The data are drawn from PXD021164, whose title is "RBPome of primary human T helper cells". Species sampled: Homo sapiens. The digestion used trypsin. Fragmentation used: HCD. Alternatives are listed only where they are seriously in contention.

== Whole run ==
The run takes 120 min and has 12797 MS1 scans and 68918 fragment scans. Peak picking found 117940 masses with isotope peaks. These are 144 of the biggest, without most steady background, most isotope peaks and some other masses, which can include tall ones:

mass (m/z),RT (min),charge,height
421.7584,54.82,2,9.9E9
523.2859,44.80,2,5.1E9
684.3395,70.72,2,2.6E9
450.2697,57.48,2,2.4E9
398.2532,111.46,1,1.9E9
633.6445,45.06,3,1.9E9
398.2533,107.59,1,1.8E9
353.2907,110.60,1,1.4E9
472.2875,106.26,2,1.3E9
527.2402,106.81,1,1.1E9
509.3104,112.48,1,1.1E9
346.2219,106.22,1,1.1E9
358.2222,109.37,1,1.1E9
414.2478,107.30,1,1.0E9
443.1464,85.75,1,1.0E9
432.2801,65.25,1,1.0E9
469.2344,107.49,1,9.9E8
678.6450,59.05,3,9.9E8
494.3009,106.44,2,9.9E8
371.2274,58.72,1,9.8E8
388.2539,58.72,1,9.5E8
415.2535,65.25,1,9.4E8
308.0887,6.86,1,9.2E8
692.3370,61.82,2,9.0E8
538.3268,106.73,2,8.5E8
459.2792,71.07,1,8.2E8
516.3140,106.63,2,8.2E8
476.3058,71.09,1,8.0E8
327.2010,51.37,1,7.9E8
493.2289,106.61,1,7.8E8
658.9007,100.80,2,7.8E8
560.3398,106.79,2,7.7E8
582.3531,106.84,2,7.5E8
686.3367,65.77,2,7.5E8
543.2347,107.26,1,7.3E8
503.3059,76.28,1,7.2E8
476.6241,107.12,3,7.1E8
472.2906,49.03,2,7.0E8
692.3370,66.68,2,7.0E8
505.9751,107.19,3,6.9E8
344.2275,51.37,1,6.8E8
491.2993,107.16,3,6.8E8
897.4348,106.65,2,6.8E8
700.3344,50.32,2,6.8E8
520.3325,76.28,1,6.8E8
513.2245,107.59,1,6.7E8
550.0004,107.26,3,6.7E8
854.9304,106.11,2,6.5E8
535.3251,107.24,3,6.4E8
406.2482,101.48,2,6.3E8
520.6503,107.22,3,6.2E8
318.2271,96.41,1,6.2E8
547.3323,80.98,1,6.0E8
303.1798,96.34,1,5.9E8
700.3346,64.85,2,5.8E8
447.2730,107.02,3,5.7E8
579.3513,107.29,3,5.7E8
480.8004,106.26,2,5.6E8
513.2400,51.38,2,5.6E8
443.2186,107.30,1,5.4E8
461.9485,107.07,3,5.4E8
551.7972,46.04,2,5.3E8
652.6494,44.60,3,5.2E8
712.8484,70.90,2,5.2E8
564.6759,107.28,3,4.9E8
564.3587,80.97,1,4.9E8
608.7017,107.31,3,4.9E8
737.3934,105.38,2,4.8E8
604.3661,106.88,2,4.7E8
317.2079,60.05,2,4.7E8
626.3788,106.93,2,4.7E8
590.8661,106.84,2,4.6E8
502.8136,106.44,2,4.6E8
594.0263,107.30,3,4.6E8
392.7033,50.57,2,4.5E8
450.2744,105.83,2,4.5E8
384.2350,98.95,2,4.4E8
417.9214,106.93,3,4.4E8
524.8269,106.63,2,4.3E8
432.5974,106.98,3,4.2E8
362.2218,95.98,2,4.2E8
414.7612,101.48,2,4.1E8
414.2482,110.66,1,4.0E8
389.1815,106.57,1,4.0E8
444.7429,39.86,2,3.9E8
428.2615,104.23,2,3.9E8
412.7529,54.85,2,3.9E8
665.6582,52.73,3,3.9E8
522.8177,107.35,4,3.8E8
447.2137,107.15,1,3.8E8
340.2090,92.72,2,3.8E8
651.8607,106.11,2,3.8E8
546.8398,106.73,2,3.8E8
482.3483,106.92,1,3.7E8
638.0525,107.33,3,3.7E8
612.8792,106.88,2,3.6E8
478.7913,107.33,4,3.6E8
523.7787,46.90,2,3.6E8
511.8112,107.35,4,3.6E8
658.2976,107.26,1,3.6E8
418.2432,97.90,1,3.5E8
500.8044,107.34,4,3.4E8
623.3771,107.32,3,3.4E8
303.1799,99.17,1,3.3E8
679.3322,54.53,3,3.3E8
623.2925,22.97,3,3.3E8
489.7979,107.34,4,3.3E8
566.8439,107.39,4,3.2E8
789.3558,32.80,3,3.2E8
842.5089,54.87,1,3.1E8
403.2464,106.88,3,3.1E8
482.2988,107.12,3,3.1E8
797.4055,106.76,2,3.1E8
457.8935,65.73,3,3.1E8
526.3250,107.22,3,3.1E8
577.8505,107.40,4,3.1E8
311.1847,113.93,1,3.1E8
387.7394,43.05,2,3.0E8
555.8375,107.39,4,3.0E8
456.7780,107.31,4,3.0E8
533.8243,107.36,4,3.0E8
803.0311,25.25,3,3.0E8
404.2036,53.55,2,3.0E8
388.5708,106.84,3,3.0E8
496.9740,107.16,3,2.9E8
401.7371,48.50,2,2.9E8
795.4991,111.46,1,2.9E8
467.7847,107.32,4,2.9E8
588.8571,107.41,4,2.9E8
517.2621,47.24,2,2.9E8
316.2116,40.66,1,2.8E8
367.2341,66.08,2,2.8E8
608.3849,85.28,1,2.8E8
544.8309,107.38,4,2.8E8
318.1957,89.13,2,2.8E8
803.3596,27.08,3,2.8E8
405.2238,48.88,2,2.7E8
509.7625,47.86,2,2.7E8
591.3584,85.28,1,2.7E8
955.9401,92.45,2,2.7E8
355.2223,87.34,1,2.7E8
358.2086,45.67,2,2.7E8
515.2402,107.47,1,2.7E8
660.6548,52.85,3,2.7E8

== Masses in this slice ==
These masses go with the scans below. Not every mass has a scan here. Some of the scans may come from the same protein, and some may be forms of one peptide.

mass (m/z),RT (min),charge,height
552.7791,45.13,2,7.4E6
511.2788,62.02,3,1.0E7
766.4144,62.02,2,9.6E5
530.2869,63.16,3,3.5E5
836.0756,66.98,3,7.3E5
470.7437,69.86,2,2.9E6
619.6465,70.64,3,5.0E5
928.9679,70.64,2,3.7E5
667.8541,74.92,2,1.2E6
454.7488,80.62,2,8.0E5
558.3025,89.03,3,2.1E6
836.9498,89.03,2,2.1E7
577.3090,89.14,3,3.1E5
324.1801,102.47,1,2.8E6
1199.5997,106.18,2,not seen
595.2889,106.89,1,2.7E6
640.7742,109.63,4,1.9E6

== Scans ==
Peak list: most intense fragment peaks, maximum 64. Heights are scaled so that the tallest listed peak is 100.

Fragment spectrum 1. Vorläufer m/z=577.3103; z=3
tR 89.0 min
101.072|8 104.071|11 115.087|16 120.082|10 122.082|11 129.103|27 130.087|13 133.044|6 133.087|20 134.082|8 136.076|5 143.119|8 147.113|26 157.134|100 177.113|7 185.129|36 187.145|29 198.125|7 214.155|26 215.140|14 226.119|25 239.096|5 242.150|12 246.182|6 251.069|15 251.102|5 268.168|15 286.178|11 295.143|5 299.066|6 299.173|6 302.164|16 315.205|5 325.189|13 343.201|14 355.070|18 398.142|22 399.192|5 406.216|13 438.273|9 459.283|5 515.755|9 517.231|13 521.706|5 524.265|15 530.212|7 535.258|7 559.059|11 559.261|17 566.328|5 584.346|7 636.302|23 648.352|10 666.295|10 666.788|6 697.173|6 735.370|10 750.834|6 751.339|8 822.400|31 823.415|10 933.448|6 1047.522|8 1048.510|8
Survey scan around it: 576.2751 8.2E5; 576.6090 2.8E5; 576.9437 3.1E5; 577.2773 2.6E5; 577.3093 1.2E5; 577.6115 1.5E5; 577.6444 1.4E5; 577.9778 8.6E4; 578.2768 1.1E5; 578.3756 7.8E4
Interpreted peaks: 147.113: y1 +K, 246.182: y2 +V, 406.216: y3 +C(+57.02), 535.258: y4 +E, 636.302: y5 +T, 735.370: y6 +V, 822.400: y7 +S, 1047.522: y9 +PQ, 524.265: y9(2+), 242.150: b2 +(+57.02)-AI, 343.201: b3 +T, 584.346: b6 +IAG, 129.103: y1-H2O, 130.087: y1-NH3, 933.448: y8-NH3, 515.755: y9-NH3(2+), 325.189: b3-H2O, 438.273: b4-H2O, 566.328: b6-H2O, 101.072: a1, 214.155: a2, 315.205: a3, 268.168: int(TIA-H2O), 286.178: int(TIA), 133.044: immonium C(cam)
Putative peptide: (+57.02)-AITIAGVPQSVTEC(+57.02)VK (65%) / something else (35%)

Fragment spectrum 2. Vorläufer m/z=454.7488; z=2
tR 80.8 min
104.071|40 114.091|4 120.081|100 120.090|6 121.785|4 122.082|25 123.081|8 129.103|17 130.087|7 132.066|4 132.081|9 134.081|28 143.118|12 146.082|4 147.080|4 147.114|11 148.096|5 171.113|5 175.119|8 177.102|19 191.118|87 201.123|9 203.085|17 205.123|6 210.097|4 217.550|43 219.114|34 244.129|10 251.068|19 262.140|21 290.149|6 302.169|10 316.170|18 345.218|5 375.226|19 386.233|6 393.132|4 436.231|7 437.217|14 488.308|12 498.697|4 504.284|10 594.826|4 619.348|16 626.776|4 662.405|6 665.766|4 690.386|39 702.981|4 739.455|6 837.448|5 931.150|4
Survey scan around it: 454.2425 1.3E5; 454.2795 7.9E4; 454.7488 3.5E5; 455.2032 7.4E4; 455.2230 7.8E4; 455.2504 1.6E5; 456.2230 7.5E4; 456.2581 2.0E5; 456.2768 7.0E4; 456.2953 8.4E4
Interpreted peaks: 147.114: y1 +K, 262.140: y2 +D, 375.226: y3 +I, 488.308: y4 +I, 619.348: y5 +M, 690.386: y6 +A, 837.448: y7 +F, 219.114: b2 +AF, 290.149: b3 +A, 129.103: y1-H2O, 130.087: y1-NH3, 244.129: y2-H2O, 191.118: a2, 203.085: int(AM), 316.170: int(AMI), 120.081: immonium F
Putative peptide: AFAMIIDK (99%)

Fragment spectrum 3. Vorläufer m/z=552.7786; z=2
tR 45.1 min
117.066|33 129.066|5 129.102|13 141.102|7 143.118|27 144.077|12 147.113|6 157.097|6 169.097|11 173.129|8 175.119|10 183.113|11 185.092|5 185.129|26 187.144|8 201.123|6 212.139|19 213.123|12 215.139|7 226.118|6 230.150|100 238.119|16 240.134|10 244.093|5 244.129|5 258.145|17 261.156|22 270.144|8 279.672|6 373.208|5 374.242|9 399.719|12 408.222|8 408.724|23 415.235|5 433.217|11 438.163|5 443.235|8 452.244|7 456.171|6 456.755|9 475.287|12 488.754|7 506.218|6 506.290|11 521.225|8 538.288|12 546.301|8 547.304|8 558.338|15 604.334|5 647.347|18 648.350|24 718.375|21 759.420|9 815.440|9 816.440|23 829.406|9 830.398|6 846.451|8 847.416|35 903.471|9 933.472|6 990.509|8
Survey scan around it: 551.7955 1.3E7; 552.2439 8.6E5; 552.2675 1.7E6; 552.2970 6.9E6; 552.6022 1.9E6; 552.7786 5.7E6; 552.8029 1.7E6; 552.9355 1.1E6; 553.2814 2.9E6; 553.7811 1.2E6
Interpreted peaks: 147.113: y1 +K, 261.156: y2 +N, 374.242: y3 +L, 475.287: y4 +T, 604.334: y5 +E, 718.375: y6 +N, 847.416: y7 +E, 258.145: b2 +(+57.02)-SL, 129.102: y1-H2O, 244.129: y2-NH3, 829.406: y7-H2O, 240.134: b2-H2O, 117.066: a1, 230.150: a2
Putative peptide: (+57.02)-SLENETLNK (50%) / something else (50%)

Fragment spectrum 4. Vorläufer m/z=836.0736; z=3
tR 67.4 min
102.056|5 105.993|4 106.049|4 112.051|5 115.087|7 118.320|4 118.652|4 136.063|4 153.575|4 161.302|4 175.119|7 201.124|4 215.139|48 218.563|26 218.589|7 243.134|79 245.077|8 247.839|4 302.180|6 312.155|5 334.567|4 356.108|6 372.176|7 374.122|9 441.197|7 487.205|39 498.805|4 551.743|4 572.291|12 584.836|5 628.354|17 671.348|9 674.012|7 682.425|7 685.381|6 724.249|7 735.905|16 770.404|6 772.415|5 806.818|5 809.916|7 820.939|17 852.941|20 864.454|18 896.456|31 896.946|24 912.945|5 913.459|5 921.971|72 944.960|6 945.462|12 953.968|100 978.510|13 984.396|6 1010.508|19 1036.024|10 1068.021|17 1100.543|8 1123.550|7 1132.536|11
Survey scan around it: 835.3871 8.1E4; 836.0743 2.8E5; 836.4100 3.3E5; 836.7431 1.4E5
Interpreted peaks: 175.119: y1 +R, 682.425: y6, 498.805: y9(2+) +ASR, 628.354: y12(2+) +STA, 685.381: y13(2+) +N, 735.905: y14(2+) +T, 852.941: y16(2+) +SM(+15.99), 896.456: y17(2+) +S, 953.968: y18(2+) +N(+0.98), 1010.508: y19(2+) +I, 1068.021: y20(2+) +D, 1132.536: y21(2+) +E, 243.134: b2 +LE, 372.176: b3 +E, 487.205: b4 +D, 820.939: y16-CH4SO(2+), 864.454: y17-CH4SO(2+), 921.971: y18-CH4SO(2+), 944.960: y18-H2O(2+), 945.462: y18-NH3(2+), 978.510: y19-CH4SO(2+), 1036.024: y20-CH4SO(2+), 1100.543: y21-CH4SO(2+), 1123.550: y21-H2O(2+), 215.139: a2, 201.124: int(VT), 245.077: int(ED), 356.108: int(EED-H2O), 374.122: int(EED), 102.056: immonium E
Putative peptide: LEEDIN(+0.98)SSM(+15.99)TNSTAASRPPVTLR (95%)

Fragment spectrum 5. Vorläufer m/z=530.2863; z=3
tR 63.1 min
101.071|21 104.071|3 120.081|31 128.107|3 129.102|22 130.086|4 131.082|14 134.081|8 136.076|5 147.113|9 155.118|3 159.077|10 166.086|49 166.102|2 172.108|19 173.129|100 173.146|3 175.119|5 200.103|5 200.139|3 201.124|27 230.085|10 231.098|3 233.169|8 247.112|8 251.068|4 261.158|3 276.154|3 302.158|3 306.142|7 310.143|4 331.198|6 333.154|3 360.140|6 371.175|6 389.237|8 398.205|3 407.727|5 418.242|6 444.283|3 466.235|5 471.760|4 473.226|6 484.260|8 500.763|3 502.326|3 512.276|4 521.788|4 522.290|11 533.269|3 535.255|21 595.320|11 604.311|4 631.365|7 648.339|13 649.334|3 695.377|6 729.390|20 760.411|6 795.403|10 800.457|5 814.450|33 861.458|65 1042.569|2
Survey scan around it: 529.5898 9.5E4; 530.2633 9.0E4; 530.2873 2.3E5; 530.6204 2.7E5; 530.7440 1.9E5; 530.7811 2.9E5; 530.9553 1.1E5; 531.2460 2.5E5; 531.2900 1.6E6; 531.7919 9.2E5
Interpreted peaks: 175.119: y1 +R, 418.242: y4 +TAA, 533.269: y5 +D, 729.390: y7 +PV, 1042.569: y11, 521.788: y11(2+), 595.320: y12(2+) +F, 695.377: y14(2+) +SI, 200.103: b2 +(+57.02)-AA, 604.311: b6, 101.071: a1, 172.108: a2, 120.081: immonium F
Putative peptide: (+57.02)-AASIFGGAKPVDTAAR (70%) / something else (30%)

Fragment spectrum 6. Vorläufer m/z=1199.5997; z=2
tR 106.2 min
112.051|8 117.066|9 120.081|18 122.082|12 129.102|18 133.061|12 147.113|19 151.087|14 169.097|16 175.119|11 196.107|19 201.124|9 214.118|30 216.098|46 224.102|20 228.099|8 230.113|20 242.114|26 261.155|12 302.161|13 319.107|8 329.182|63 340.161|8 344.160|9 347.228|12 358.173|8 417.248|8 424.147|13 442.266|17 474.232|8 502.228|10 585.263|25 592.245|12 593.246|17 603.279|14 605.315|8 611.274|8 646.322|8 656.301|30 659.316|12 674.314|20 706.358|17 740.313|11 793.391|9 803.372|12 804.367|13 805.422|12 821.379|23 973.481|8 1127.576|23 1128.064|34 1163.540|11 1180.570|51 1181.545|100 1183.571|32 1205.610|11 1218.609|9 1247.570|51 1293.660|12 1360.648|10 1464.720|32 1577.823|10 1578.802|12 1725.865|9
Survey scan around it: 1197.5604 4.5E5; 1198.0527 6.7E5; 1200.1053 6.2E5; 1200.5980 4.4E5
Interpreted peaks: 147.113: y1 +K, 347.228: y3 +SI, 605.315: y5 +EE, 706.358: y6 +T, 805.422: y7 +V, 1180.570: y10 +PYD, 1293.660: y11 +L, 1464.720: y13 +GN, 1577.823: y14 +L, 1127.576: y20(2+), 242.114: b2 +(+57.02)-SP, 502.228: b4 +PY, 603.279: b5 +T, 674.314: b6 +A, 821.379: b7 +F, 1218.609: b11, 129.102: y1-H2O, 1163.540: y10-NH3, 224.102: b2-H2O, 585.263: b5-H2O, 656.301: b6-H2O, 803.372: b7-H2O, 973.481: b9-H2O, 117.066: a1, 214.118: a2, 474.232: a4, 646.322: a6, 793.391: a7, 358.173: int(PPY), 120.081: immonium F
Putative peptide: (+57.02)-SPPYTAFLGNLPYDVTEESIK (90%)

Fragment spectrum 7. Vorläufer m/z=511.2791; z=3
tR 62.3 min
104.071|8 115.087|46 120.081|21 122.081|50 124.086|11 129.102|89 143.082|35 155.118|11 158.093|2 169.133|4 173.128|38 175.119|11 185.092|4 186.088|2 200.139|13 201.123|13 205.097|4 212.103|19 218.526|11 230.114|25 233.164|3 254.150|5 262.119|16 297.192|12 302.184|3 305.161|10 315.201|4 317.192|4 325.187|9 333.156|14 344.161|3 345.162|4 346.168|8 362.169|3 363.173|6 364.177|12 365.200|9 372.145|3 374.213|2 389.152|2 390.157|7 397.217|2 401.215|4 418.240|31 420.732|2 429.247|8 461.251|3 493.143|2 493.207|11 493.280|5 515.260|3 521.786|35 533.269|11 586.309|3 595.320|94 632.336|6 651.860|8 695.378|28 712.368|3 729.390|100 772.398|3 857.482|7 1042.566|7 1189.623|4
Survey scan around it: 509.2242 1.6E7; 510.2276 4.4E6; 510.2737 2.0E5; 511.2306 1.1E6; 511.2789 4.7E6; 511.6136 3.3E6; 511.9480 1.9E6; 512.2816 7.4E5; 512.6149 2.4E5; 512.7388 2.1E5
Interpreted peaks: 175.119: y1 +R, 317.192: y3 +AA, 418.240: y4 +T, 533.269: y5 +D, 632.336: y6 +V, 729.390: y7 +P, 365.200: y7(2+), 857.482: y8 +K, 429.247: y8(2+), 493.280: y10(2+) +GA, 1042.566: y11 +G, 521.786: y11(2+), 1189.623: y12 +F, 595.320: y12(2+), 651.860: y13(2+) +I, 695.378: y14(2+) +S, 143.082: b2 +AA, 230.114: b3 +S, 158.093: y1-NH3, 401.215: y4-NH3, 515.260: y5-H2O, 712.368: y7-NH3, 420.732: y8-NH3(2+), 212.103: b3-H2O, 325.187: b4-H2O, 115.087: a2, 173.128: int(SI-CO), 186.088: int(GGA), 200.139: int(AK), 201.123: int(SI), 205.097: int(FG), 262.119: int(FGG), 297.192: int(AKP), 333.156: int(FGGA), 120.081: immonium F
Putative peptide: AASIFGGAKPVDTAAR (99%)

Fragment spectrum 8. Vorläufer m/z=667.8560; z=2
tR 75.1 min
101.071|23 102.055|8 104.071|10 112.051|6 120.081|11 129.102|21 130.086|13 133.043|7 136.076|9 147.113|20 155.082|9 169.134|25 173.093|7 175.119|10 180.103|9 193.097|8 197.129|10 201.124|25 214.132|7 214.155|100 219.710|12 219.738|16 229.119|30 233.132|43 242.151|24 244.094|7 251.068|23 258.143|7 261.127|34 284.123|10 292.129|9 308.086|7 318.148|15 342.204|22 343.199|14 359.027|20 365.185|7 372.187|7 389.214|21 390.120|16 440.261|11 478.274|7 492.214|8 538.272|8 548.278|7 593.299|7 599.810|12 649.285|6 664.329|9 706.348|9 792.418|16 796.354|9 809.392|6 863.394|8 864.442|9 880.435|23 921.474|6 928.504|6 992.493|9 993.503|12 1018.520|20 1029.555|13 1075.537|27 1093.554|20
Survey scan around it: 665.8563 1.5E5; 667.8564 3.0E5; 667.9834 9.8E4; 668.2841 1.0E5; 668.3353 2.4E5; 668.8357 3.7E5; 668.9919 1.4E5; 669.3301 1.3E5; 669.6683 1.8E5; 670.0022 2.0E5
Interpreted peaks: 147.113: y1 +K, 365.185: y3 +M(+15.99)A, 478.274: y4 +I, 593.299: y5 +D, 664.329: y6 +A, 389.214: y7(2+) +L, 864.442: y8 +S, 992.493: y10 +GA, 1093.554: y11 +T, 242.151: b2 +(+57.02)-AI, 343.199: b3 +T, 129.102: y1-H2O, 130.086: y1-NH3, 201.124: y2-NH3, 1029.555: y11-CH4SO, 1075.537: y11-H2O, 538.272: y11-H2O(2+), 101.071: a1, 214.155: a2, 993.503: y10 iso1
Putative peptide: (+57.02)-AITGASLADIM(+15.99)AK (35%) / something else (65%)

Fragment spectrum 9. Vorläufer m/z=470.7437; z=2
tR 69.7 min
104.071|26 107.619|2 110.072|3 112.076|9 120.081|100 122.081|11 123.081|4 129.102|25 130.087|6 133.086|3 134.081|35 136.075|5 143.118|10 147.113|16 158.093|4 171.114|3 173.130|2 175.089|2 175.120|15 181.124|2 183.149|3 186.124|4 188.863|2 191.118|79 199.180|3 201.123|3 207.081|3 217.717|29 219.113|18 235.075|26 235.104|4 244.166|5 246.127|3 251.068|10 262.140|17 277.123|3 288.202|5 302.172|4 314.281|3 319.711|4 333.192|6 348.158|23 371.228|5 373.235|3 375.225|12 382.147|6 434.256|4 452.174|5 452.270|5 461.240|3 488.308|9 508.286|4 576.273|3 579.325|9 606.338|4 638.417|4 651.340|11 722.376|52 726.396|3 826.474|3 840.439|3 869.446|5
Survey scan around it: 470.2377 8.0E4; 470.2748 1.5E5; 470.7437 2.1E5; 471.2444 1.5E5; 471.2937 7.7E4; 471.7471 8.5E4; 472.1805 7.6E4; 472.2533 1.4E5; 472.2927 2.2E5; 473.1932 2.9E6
Against scan 2, this peptide measures about 31.99 Da heavier. Recurring here: that scan's b2, y1, y2, y3 and y4. Moved by the same mass: scan 2's y5 to 651.340, y6 to 722.376, y7 to 869.446.
Interpreted peaks: 147.113: y1 +K, 262.140: y2 +D, 375.225: y3 +I, 488.308: y4 +I, 651.340: y5 +M(+31.99), 722.376: y6 +A, 869.446: y7 +F, 219.113: b2 +AF, 129.102: y1-H2O, 130.087: y1-NH3, 191.118: a2, 207.081: int(AM(+31.99)-CO), 235.075: int(AM(+31.99)), 277.123: int(M(+31.99)I), 348.158: int(AM(+31.99)I), 461.240: int(AM(+31.99)II), 120.081: immonium F
Putative peptide: AFAM(+31.99)IIDK (90%)

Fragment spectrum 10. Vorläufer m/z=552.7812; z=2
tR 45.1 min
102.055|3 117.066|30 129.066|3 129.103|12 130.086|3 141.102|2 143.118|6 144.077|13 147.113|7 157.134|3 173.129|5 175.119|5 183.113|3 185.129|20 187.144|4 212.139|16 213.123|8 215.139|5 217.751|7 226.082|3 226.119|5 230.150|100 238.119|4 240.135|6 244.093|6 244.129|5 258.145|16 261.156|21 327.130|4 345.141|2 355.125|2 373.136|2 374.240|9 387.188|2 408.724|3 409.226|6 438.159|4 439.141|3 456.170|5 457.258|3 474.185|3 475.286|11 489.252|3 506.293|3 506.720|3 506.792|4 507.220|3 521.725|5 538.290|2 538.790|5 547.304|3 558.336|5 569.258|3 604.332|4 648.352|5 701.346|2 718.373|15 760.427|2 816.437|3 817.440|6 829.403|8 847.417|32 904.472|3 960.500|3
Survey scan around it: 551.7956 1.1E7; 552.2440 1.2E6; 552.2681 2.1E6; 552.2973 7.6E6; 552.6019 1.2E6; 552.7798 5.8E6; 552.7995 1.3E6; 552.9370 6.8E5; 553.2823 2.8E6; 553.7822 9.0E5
Interpreted peaks: 147.113: y1 +K, 261.156: y2 +N, 374.240: y3 +L, 475.286: y4 +T, 604.332: y5 +E, 718.373: y6 +N, 847.417: y7 +E, 960.500: y8 +L, 258.145: b2 +(+57.02)-SL, 387.188: b3 +E, 129.103: y1-H2O, 130.086: y1-NH3, 244.129: y2-NH3, 701.346: y6-NH3, 829.403: y7-H2O, 240.135: b2-H2O, 117.066: a1, 230.150: a2, 187.144: int(TL-CO), 215.139: int(TL), 226.082: int(EN-H2O), 244.093: int(EN), 327.130: int(NET-H2O), 345.141: int(NET), 355.125: int(ENE-H2O), 373.136: int(ENE), 474.185: int(ENET), 102.055: immonium E
Putative peptide: (+57.02)-SLENETLNK (85%) / something else (15%)

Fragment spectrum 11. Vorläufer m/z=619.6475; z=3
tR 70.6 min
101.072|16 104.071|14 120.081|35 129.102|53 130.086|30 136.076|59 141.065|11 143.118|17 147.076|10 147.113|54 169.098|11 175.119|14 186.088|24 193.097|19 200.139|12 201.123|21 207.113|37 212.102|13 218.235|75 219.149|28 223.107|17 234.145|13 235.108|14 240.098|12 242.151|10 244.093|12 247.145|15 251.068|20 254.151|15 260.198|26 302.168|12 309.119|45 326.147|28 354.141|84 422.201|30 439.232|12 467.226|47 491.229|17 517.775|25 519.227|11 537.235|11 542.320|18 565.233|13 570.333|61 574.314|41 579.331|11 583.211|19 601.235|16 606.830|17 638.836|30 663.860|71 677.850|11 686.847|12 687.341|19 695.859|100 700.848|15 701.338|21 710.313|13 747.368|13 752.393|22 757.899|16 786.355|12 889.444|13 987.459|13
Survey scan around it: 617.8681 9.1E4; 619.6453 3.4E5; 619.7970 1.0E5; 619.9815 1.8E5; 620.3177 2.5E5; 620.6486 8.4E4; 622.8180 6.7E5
Interpreted peaks: 147.113: y1 +K, 260.198: y2 +I, 517.775: y9(2+), 574.314: y10(2+) +I, 638.836: y11(2+) +E, 695.859: y12(2+) +N, 752.393: y13(2+) +I, 240.098: b3 +(-17.03)-QGA, 354.141: b4 +N, 467.226: b5 +I, 710.313: b7 +NE, 129.102: y1-H2O, 130.086: y1-NH3, 542.320: y10-CH4SO(2+), 663.860: y12-CH4SO(2+), 686.847: y12-H2O(2+), 687.341: y12-NH3(2+), 141.065: a2, 212.102: a3, 326.147: a4, 439.232: a5, 101.072: immonium Q
Putative peptide: (-17.03)-QGANINEIRQM(+15.99)SGAQIK (99%)

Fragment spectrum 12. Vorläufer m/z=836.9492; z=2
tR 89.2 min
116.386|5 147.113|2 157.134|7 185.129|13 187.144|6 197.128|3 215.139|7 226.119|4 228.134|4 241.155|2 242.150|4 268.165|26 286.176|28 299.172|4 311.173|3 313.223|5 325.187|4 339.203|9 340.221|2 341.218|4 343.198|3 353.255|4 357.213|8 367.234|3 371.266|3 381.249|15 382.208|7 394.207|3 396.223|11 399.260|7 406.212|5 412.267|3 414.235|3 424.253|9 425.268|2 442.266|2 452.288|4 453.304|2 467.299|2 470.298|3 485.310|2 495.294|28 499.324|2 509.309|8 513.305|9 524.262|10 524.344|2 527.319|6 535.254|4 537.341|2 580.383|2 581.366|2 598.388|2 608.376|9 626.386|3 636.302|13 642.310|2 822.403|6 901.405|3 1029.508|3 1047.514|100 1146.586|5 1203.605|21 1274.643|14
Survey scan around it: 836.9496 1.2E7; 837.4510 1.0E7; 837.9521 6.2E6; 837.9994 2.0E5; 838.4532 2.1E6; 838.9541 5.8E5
Interpreted peaks: 147.113: y1 +K, 406.212: y3 +C(+57.02)V, 535.254: y4 +E, 636.302: y5 +T, 822.403: y7 +SV, 1047.514: y9 +PQ, 524.262: y9(2+), 1146.586: y10 +V, 1203.605: y11 +G, 1274.643: y12 +A, 185.129: b2 +AI, 286.176: b3 +T, 399.260: b4 +I, 470.298: b5 +A, 527.319: b6 +G, 626.386: b7 +V, 1029.508: y9-H2O, 268.165: b3-H2O, 381.249: b4-H2O, 452.288: b5-H2O, 509.309: b6-H2O, 608.376: b7-H2O, 157.134: a2, 371.266: a4, 499.324: a6, 598.388: a7, 187.144: int(IT-CO), 197.128: int(VP), 215.139: int(IT), 226.119: int(PQ), 228.134: int(AGV), 242.150: int(IAG), 325.187: int(VPQ), 341.218: int(IAGV), 343.198: int(TIAG), 382.208: int(GVPQ), 642.310: int(PQSVTE)
Putative peptide: AITIAGVPQSVTEC(+57.02)VK (99%)

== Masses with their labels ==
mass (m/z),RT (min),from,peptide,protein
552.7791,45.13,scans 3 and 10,(+57.02)-SLENETLNK,EIF4B
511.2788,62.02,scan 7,AASIFGGAKPVDTAAR,EIF4B
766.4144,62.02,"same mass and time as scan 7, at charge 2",AASIFGGAKPVDTAAR,EIF4B
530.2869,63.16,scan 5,(+57.02)-AASIFGGAKPVDTAAR (uncertain),"EIF4B, if the peptide is right"
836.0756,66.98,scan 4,LEEDIN(+0.98)SSM(+15.99)TNSTAASRPPVTLR,PCBP1
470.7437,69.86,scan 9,AFAM(+31.99)IIDK,PCBP1 (or a close relative)
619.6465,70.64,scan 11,(-17.03)-QGANINEIRQM(+15.99)SGAQIK,PCBP1
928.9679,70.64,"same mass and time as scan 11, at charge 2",(-17.03)-QGANINEIRQM(+15.99)SGAQIK,PCBP1
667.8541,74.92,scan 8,(+57.02)-AITGASLADIM(+15.99)AK (only a guess),"RPL24, if the peptide is right"
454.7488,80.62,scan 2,AFAMIIDK,PCBP1 (or a close relative)
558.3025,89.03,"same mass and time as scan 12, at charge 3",AITIAGVPQSVTEC(+57.02)VK,PCBP1
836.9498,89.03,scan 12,AITIAGVPQSVTEC(+57.02)VK,PCBP1
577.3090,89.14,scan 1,(+57.02)-AITIAGVPQSVTEC(+57.02)VK (uncertain),"PCBP1, if the peptide is right"
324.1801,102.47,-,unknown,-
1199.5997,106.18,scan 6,(+57.02)-SPPYTAFLGNLPYDVTEESIK,EIF4B
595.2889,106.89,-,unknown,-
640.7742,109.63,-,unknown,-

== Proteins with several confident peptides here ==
- Scans 2, 4, 9, 11 and 12: 4 peptides of Poly(rC)-binding protein 1 (PCBP1, Q15365). These scans cover residues 71-101, 145-160 and 298-314 of its 356 residues. 1 of the peptides could also come from a close relative. Scan 1 may belong here too.
- Scans 6, 7 and 10: 3 peptides of Eukaryotic translation initiation factor 4B (EIF4B, P23588). These scans cover residues 93-113, 357-372 and 445-453 of its 611 residues. Scans 3 and 5 may belong here too.